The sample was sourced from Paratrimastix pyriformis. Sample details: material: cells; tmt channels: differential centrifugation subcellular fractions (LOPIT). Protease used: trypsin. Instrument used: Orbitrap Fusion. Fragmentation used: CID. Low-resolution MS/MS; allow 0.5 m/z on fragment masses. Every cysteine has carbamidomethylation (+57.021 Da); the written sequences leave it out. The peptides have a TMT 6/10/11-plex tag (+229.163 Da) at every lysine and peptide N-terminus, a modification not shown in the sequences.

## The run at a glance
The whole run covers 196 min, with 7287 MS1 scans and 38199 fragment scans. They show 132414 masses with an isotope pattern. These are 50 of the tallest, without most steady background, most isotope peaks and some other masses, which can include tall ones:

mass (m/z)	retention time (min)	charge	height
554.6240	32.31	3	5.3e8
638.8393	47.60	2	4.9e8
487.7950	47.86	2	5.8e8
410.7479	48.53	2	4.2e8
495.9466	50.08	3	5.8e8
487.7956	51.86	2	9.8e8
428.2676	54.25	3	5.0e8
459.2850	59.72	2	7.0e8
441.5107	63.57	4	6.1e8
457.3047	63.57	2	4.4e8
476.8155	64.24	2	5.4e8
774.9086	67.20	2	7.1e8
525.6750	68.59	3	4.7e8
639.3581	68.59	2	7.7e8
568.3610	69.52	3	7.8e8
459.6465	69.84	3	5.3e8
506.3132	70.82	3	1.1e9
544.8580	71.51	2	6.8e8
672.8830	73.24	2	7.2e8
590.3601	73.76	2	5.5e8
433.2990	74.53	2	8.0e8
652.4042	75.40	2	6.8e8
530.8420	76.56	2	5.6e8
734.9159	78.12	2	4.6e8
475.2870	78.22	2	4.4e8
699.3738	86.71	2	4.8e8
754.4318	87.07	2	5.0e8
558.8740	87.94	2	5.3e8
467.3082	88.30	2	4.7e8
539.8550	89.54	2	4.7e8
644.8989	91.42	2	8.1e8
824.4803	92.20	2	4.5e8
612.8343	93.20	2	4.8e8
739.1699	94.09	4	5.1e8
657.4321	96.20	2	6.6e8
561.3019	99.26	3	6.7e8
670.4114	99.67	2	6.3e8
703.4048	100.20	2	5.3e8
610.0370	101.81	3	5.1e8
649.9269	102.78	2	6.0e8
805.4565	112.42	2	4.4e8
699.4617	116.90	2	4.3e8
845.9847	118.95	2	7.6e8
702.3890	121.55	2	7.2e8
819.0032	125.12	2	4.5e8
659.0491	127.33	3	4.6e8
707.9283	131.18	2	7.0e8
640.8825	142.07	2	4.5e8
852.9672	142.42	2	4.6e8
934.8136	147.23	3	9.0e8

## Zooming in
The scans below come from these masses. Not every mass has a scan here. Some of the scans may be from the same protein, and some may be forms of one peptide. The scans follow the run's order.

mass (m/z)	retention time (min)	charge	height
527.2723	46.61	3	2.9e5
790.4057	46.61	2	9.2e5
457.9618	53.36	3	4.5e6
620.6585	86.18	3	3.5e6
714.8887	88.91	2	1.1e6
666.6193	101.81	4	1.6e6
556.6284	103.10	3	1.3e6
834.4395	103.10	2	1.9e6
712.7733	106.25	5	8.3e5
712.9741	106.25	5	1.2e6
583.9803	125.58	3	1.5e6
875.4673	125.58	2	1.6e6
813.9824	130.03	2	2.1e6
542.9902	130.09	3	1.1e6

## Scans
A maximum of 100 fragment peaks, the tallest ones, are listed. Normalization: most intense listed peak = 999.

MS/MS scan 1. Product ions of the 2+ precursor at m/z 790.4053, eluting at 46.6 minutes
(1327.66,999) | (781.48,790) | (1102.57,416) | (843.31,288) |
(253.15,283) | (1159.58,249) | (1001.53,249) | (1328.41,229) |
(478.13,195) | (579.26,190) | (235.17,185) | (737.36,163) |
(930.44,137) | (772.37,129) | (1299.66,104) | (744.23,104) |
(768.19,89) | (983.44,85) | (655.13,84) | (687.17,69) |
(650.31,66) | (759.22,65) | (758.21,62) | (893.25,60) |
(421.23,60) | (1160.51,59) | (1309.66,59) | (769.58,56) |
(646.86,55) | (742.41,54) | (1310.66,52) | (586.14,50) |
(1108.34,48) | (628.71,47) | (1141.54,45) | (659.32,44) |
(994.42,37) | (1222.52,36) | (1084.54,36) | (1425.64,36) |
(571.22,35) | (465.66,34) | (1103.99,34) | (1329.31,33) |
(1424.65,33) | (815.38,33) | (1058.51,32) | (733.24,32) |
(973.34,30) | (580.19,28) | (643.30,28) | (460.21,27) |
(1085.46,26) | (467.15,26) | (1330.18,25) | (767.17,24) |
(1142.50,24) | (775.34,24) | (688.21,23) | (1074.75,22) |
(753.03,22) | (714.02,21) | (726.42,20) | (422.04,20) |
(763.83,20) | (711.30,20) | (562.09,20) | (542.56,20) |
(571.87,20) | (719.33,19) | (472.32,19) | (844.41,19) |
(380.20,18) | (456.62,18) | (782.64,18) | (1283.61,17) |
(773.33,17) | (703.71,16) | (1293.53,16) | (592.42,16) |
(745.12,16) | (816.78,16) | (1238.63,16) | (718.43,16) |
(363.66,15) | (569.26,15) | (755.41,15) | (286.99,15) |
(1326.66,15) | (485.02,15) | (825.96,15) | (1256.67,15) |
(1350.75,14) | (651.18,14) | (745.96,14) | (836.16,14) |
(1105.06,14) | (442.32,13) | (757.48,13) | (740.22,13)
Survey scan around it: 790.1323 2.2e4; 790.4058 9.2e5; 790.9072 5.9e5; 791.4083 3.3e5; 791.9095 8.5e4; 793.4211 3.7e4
What each peak is: 253.15 y2 +PH | 421.23 y4 +PA | 478.13 y5 +G | 579.26 y6 +T | 650.31 y7 +A | 737.36 y8 +S | 994.42 y11 +TGV | 1222.52 y13 +NN | 744.23 b6 | 843.31 b7 +V | 930.44 b8 +S | 1001.53 b9 +A | 1102.57 b10 +T | 1159.58 b11 +G | 1256.67 b12 +P | 1327.66 b13 +A | 1424.65 b14 +P | 235.17 y2-H2O | 460.21 y5-H2O | 726.42 b6-H2O | 983.44 b9-H2O | 1084.54 b10-H2O | 1141.54 b11-H2O | 1309.66 b13-H2O | 659.32 a5 | 1299.66 a13 | 781.48 precursor-H2O 2+ | 422.04 y4 iso1 | 580.19 y6 iso1 | 651.18 y7 iso1 | 745.12 b6 iso1 | 844.41 b7 iso1 | 1160.51 b11 iso1 | 1425.64 b14 iso1
Putative IDs:
1. GANNTGVSATGPAPH (0.99)

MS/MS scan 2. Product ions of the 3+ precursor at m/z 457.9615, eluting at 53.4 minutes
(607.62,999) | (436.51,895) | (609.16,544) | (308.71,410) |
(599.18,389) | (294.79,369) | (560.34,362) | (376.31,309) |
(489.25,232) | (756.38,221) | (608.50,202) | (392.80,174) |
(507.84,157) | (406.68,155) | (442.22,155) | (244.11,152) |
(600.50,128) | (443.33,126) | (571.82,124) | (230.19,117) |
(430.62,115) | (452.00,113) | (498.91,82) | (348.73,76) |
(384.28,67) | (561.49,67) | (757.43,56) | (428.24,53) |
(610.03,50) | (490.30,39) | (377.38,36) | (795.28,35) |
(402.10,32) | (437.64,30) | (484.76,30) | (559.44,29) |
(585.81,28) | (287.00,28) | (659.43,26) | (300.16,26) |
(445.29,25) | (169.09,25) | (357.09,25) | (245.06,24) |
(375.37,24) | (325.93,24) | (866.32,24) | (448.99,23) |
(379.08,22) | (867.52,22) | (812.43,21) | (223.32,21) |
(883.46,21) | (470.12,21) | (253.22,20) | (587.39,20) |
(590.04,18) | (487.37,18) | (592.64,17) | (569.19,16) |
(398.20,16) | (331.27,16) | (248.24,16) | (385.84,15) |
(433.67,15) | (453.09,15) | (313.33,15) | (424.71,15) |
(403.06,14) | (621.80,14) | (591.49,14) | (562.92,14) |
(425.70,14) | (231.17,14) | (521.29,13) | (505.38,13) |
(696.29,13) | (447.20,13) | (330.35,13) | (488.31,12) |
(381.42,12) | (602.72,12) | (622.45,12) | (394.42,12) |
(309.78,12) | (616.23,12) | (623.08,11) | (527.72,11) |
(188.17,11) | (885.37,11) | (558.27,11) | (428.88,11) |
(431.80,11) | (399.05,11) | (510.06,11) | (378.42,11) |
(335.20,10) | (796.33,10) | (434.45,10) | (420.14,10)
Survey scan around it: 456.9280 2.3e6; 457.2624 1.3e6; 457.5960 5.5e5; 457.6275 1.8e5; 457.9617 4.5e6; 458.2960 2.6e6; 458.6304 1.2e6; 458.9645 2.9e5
What each peak is: 376.31 y1 +K | 489.25 y2 +L | 560.34 y3 +A | 659.43 y4 +V | 756.38 y5 +P | 244.11 b2 2+ +TR | 308.71 b3 2+ +E | 812.43 b5 +PV | 406.68 b5 2+ | 883.46 b6 +A | 442.22 b6 2+ | 498.91 b7 2+ +L | 599.18 b3-NH3 | 452.00 precursor-H2O 3+ | 377.38 y1 iso1 | 490.30 y2 iso1 | 561.49 y3 iso1 | 757.43 y5 iso1
Putative IDs:
1. TREPVALK (0.99)

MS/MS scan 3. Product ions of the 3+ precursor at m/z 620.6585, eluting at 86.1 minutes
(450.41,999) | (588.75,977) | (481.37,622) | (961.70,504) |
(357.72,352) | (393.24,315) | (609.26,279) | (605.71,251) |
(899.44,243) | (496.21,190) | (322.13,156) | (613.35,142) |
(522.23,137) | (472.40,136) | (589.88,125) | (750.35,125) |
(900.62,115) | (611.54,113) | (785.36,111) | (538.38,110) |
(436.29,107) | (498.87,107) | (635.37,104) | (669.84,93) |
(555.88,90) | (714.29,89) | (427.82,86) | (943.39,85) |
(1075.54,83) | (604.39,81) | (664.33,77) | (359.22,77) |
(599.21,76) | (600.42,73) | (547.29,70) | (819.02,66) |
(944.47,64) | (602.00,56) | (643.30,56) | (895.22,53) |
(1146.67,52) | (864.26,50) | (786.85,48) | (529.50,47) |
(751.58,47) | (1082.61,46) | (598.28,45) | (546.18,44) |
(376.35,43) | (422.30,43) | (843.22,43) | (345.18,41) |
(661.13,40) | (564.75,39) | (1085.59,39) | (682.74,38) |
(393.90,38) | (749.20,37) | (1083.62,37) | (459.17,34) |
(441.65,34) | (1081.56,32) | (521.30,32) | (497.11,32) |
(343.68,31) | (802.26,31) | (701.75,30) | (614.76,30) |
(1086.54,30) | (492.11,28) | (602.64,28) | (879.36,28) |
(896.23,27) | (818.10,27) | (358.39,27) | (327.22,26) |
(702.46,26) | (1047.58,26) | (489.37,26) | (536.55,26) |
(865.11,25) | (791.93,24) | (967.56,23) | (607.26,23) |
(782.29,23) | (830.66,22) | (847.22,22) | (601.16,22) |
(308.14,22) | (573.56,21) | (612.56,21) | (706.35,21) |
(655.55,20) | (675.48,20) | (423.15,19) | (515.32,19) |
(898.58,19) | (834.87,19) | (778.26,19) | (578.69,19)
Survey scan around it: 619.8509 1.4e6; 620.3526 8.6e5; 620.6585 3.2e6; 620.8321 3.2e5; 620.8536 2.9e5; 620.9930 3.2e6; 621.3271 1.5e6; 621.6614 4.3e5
What each peak is: 522.23 y4 | 635.37 y5 +L | 750.35 y6 +D | 481.37 y8 2+ +PN | 1075.54 y9 +N | 538.38 y9 2+ | 609.26 y11 2+ +AA | 496.21 b2 +EH | 643.30 b3 +F | 322.13 b3 2+ | 714.29 b4 +A | 357.72 b4 2+ | 785.36 b5 +A | 393.24 b5 2+ | 899.44 b6 +N | 450.41 b6 2+ | 498.87 b7 2+ +P | 555.88 b8 2+ +N | 613.35 b9 2+ +D | 669.84 b10 2+ +L | 786.85 b12 2+ +YA | 472.40 y8-H2O 2+ | 604.39 b9-H2O 2+ | 497.11 b2 iso1 | 900.62 b6 iso1
Putative IDs:
1. EHFAANPNDLYALR (0.99)

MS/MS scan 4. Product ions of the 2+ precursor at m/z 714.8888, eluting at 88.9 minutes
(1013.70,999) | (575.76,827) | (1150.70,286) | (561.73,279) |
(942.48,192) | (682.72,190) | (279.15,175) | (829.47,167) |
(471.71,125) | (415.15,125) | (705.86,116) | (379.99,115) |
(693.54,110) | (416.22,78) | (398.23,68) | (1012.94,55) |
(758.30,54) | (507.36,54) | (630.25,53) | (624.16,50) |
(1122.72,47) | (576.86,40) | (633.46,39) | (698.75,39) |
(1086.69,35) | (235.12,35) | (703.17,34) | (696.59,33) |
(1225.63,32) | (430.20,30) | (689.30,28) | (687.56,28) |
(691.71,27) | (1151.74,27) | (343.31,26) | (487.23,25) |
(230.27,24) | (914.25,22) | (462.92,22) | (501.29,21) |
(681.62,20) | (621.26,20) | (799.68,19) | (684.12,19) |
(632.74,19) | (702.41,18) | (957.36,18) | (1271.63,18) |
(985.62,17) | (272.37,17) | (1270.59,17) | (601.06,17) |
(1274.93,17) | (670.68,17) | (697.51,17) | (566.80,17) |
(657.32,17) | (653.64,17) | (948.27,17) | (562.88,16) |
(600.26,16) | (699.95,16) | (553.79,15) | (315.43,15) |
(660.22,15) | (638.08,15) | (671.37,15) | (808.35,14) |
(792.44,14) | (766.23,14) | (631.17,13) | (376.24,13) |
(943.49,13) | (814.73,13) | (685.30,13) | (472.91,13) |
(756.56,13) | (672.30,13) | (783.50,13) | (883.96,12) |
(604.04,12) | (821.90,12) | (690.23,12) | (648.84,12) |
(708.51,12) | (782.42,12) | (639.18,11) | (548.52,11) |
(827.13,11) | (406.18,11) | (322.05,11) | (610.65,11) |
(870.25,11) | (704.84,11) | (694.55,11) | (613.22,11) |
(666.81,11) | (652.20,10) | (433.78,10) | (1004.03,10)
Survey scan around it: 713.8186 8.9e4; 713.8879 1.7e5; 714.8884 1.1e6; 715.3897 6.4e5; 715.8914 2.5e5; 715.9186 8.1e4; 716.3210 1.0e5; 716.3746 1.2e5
What each peak is: 279.15 y2 +PY | 487.23 y4 +AH | 1086.69 y10 | 343.31 b1 +L | 430.20 b2 +S | 501.29 b3 +A | 630.25 b4 +E | 758.30 b5 +Q | 829.47 b6 +A | 942.48 b7 +L | 1013.70 b8 +A | 1150.70 b9 +H | 575.76 b9 2+ | 398.23 y3-H2O | 1122.72 a9 | 705.86 precursor-H2O 2+ | 631.17 b4 iso1 | 943.49 b7 iso1 | 1151.74 b9 iso1
Putative IDs:
1. LSAEQALAHPY (0.99)

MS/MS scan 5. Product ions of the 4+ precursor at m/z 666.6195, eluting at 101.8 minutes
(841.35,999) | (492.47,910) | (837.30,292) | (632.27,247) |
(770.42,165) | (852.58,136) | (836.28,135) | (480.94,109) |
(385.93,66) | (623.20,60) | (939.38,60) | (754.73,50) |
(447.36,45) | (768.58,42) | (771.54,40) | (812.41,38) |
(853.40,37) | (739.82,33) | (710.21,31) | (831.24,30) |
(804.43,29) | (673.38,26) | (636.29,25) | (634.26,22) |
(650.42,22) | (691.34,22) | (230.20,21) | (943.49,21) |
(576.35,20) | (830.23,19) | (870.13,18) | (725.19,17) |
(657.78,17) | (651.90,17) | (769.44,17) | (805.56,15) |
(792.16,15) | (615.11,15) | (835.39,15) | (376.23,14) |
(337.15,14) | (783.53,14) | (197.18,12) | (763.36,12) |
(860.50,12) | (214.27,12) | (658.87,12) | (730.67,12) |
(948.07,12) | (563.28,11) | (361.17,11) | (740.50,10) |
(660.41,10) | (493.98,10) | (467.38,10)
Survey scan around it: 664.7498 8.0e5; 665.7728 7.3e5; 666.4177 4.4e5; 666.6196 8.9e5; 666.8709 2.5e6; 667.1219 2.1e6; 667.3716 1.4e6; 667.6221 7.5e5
What each peak is: 447.36 y2 +AK | 770.42 y5 +PPE | 385.93 y5 2+ | 492.47 y7 2+ +GR | 852.58 y13 2+ | 634.26 b4 | 691.34 b5 +G | 804.43 b6 +L | 480.94 b7 2+ +R | 841.35 b13 2+ | 632.27 b15 3+ +GR | 943.49 b7-NH3 | 771.54 y5 iso1 | 805.56 b6 iso1
Putative IDs:
1. MMAAGLRPVYVFDGRPPEAK (0.99)

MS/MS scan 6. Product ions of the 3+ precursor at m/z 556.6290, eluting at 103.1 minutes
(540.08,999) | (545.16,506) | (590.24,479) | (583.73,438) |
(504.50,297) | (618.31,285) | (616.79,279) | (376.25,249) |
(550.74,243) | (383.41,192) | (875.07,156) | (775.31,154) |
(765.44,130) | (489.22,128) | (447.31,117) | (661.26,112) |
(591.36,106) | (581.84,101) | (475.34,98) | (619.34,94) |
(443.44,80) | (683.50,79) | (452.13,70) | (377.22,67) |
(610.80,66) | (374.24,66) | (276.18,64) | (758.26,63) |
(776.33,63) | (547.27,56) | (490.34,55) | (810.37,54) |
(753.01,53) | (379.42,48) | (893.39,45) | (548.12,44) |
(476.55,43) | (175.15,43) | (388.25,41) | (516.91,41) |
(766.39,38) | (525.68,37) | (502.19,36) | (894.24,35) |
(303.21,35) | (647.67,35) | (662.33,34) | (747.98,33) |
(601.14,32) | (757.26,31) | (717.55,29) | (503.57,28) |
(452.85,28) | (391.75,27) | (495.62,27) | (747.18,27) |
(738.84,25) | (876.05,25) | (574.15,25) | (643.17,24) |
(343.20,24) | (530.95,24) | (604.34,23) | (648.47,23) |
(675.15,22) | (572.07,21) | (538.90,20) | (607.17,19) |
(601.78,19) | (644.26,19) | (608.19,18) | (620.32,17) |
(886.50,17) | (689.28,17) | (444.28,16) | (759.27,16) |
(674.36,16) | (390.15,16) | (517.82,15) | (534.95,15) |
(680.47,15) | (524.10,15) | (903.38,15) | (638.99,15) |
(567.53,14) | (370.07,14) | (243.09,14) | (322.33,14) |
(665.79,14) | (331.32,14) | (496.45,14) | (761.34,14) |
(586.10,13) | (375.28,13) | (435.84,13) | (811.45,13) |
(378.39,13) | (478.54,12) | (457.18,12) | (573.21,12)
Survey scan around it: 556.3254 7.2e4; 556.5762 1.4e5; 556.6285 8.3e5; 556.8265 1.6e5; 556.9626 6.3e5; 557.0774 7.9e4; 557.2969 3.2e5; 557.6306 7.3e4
What each peak is: 175.15 y1 +R | 303.21 y2 +Q | 374.24 y3 +A | 489.22 y4 +D | 590.24 y5 +T | 661.26 y6 +A | 775.31 y7 +N | 388.25 y7 2+ | 452.13 y8 2+ +Q | 525.68 y9 2+ +F | 343.20 b1 +I | 547.27 b3 +FG | 618.31 b4 +A | 765.44 b5 +F | 383.41 b5 2+ | 893.39 b6 +Q | 447.31 b6 2+ | 504.50 b7 2+ +N | 540.08 b8 2+ +A | 550.74 precursor-H2O 3+ | 375.28 y3 iso1 | 591.36 y5 iso1 | 619.34 b4 iso1 | 662.33 y6 iso1 | 766.39 b5 iso1 | 776.33 y7 iso1
Putative IDs:
1. IFGAFQNATDAQR (0.99)

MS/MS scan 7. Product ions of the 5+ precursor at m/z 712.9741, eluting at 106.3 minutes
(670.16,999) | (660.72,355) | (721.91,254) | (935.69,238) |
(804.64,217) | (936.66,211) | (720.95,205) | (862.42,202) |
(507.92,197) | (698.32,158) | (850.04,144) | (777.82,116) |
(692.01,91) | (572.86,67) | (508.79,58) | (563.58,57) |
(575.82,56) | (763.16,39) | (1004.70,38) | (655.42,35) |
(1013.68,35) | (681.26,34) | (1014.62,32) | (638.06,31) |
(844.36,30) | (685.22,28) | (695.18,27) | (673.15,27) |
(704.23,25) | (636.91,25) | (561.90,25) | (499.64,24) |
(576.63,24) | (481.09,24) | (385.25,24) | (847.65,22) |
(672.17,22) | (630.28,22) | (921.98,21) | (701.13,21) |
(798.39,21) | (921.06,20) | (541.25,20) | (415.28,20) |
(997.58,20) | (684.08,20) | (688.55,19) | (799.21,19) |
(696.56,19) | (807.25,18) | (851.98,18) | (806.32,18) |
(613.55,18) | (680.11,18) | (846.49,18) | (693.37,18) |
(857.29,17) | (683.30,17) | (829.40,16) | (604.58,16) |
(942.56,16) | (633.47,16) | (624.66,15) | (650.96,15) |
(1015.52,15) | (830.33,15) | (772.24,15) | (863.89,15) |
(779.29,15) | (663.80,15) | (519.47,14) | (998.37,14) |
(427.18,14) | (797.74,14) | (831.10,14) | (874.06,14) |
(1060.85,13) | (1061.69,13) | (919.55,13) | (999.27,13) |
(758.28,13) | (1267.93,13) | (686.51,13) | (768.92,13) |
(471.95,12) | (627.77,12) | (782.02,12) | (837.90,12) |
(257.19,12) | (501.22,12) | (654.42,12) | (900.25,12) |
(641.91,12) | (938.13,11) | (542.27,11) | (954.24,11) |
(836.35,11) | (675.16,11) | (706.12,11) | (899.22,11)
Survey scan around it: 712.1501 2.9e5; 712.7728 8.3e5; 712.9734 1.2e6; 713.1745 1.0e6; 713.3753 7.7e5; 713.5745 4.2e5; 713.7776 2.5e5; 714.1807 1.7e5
What each peak is: 385.25 y3 +PIR | 541.25 y4 +R | 507.92 y8 2+ | 636.91 y10 2+ +EE | 720.95 y12 2+ +PA | 777.82 y13 2+ +I | 850.04 y21 3+ | 630.28 b4 | 1013.68 b8 | 862.42 b14 2+ | 935.69 b15 2+ +F | 670.16 b16 3+ or y5
Putative IDs:
1. LSAEQALAHPYLAQFHIPAEEPSCERPIR via the M+1 peak (0.98)

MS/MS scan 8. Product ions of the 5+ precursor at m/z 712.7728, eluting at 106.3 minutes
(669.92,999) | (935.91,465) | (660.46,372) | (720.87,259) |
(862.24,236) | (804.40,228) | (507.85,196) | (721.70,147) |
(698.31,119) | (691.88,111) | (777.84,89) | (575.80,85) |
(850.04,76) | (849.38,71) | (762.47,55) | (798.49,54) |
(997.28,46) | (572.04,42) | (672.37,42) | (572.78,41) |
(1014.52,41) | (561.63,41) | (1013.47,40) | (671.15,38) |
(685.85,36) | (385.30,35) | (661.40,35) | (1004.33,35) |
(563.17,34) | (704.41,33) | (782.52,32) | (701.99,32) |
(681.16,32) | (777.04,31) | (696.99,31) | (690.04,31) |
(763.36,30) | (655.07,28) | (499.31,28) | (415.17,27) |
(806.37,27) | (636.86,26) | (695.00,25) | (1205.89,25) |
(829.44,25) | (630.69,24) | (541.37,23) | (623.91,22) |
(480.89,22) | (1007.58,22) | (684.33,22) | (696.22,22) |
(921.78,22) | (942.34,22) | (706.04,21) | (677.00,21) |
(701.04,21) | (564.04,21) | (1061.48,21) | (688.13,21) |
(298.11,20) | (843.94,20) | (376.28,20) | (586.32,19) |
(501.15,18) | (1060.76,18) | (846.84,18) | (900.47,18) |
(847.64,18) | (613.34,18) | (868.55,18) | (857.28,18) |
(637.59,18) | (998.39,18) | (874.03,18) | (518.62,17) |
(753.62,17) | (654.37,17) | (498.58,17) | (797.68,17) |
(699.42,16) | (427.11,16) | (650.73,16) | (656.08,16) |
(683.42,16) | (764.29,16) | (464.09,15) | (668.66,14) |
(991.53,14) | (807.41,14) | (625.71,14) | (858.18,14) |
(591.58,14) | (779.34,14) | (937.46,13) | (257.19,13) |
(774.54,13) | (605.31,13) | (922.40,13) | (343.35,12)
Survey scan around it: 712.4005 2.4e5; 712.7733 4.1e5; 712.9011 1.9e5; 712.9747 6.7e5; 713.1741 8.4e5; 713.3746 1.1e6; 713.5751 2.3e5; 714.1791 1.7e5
Compared with scan 4, this peptide measures about 2131.06 Da heavier. The peaks in common include that scan's b6, b7, b8 and b9 2+.
What each peak is: 385.30 y3 +PIR | 541.37 y4 +R | 1014.52 y8 | 507.85 y8 2+ | 720.87 y12 2+ | 777.84 y13 2+ +I | 804.40 y20 3+ | 829.44 b6 | 942.34 b7 +L | 1013.47 b8 +A | 575.80 b9 2+ +H | 862.24 b14 2+ | 935.91 b15 2+ +F | 669.92 b16 3+ +H
Putative IDs:
1. LSAEQALAHPYLAQFHIPAEEPSCERPIR (0.99)

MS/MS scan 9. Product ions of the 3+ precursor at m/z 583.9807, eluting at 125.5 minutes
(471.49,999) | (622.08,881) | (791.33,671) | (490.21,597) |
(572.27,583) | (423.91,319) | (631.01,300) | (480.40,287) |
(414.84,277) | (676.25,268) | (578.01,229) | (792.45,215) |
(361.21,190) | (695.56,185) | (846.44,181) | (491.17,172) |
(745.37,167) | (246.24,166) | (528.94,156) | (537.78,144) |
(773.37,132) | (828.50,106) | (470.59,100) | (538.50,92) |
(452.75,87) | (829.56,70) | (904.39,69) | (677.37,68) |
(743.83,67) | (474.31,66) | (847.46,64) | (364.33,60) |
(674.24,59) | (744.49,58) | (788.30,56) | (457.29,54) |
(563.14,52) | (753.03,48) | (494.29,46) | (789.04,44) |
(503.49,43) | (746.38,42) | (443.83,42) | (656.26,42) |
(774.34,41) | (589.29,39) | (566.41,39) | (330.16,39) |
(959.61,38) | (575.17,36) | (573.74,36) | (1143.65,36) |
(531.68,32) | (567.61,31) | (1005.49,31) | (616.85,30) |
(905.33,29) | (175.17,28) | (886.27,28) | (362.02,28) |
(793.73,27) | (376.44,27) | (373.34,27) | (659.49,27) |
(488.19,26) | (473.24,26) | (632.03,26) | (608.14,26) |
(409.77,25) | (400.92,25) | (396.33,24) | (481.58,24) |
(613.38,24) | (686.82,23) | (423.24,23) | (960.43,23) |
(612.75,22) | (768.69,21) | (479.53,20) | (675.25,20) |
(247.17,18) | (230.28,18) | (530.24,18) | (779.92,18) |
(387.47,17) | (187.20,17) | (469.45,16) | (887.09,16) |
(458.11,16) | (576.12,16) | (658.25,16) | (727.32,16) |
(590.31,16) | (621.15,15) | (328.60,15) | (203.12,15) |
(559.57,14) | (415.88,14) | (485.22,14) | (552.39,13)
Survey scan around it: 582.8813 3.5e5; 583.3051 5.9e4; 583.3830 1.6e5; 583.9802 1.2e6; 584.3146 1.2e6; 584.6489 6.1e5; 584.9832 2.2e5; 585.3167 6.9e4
What each peak is: 175.17 y1 +R | 246.24 y2 +A | 490.21 y4 +ED | 589.29 y5 +V | 676.25 y6 +S | 791.33 y7 +D | 396.33 y7 2+ | 904.39 y8 +L | 452.75 y8 2+ | 1005.49 y9 +T | 474.31 b2 +ML | 745.37 b5 +LSA | 846.44 b6 +T | 423.91 b6 2+ | 959.61 b7 +L | 480.40 b7 2+ | 537.78 b8 2+ +D | 631.01 b10 2+ +SV | 773.37 y7-H2O | 828.50 b6-H2O | 471.49 b7-H2O 2+ | 528.94 b8-H2O 2+ | 1143.65 b9-H2O | 622.08 b10-H2O 2+ | 361.21 y3 or b1 | 572.27 b9-H2O 2+ or y5-NH3 | 695.56 b11 2+ or y13 2+ | 578.01 precursor-H2O 3+ | 491.17 y4 iso1 | 590.31 y5 iso1 | 677.37 y6 iso1 | 746.38 b5 iso1 | 792.45 y7 iso1 | 829.56 b6-H2O iso1 | 847.46 b6 iso1 | 905.33 y8 iso1 | 960.43 b7 iso1
Putative IDs:
1. MLLSATLDSVEDAR (0.99)

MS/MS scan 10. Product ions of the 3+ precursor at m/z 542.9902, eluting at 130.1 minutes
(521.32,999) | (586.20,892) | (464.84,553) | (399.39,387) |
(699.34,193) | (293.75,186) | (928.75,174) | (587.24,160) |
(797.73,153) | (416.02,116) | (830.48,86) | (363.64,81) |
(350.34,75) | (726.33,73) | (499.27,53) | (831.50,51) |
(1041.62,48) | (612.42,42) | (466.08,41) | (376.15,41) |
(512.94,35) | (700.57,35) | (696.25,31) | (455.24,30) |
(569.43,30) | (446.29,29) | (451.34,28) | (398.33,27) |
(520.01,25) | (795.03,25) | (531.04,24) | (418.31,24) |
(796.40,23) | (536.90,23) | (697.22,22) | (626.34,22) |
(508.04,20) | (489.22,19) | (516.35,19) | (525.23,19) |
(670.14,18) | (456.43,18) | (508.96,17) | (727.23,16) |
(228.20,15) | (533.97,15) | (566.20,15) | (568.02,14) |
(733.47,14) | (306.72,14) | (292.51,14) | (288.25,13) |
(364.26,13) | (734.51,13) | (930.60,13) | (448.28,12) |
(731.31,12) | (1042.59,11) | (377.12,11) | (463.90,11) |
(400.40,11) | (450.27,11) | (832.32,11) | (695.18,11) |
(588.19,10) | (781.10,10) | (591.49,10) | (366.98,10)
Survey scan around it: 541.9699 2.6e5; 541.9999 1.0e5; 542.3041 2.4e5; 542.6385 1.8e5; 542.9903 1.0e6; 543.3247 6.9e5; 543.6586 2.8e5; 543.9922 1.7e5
What each peak is: 376.15 y3 +NSR | 586.20 y5 +PL | 293.75 y5 2+ | 699.34 y6 +L | 350.34 y6 2+ | 830.48 y7 +M | 416.02 y7 2+ | 451.34 y8 2+ +A | 499.27 b3 +VAV | 612.42 b4 +L | 726.33 b5 +N | 363.64 b5 2+ | 797.73 b6 +A | 399.39 b6 2+ | 928.75 b7 +M | 464.84 b7 2+ | 1041.62 b8 +L | 521.32 b8 2+ | 626.34 b10 2+ +PL | 377.12 y3 iso1 | 587.24 y5 iso1 | 727.23 b5 iso1 | 831.50 y7 iso1 | 1042.59 b8 iso1
Putative IDs:
1. VAVLNAMLPLNSR (0.99)

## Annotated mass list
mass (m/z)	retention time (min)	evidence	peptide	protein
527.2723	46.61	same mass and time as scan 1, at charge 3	GANNTGVSATGPAPH	RNA helicase (A0ABQ8UVD2)
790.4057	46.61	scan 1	GANNTGVSATGPAPH	RNA helicase (A0ABQ8UVD2)
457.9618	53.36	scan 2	TREPVALK	Mitogen-activated protein kinase (A0ABQ8UBN5)
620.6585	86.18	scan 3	EHFAANPNDLYALR	RNA helicase (A0ABQ8UVD2)
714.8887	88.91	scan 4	LSAEQALAHPY	Mitogen-activated protein kinase (A0ABQ8UBN5)
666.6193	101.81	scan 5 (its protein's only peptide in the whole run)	MMAAGLRPVYVFDGRPPEAK	Flap endonuclease 1 (A0ABQ8UVE1) (rests on one peptide)
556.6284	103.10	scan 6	IFGAFQNATDAQR	Mitogen-activated protein kinase (A0ABQ8UBN5)
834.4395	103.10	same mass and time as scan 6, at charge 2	IFGAFQNATDAQR	Mitogen-activated protein kinase (A0ABQ8UBN5)
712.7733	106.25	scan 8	LSAEQALAHPYLAQFHIPAEEPSCERPIR	Mitogen-activated protein kinase (A0ABQ8UBN5)
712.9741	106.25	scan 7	LSAEQALAHPYLAQFHIPAEEPSCERPIR via the M+1 peak	Mitogen-activated protein kinase (A0ABQ8UBN5)
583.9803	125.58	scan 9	MLLSATLDSVEDAR	RNA helicase (A0ABQ8UVD2)
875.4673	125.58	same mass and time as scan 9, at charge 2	MLLSATLDSVEDAR	RNA helicase (A0ABQ8UVD2)
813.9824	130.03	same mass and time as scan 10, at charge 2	VAVLNAMLPLNSR	RNA helicase (A0ABQ8UVD2)
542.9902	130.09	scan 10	VAVLNAMLPLNSR	RNA helicase (A0ABQ8UVD2)

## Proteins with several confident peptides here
- Scans 1, 3, 9 and 10: 4 peptides of RNA helicase (PAPYR_24, A0ABQ8UVD2). These scans cover residues 116-130, 293-306, 448-460 and 736-749 of its 863 residues.
- Scans 2, 4, 6, 7 and 8: 4 peptides of Mitogen-activated protein kinase (PAPYR_8005, A0ABQ8UBN5). These scans cover residues 35-42, 44-56 and 292-320 of its 550 residues.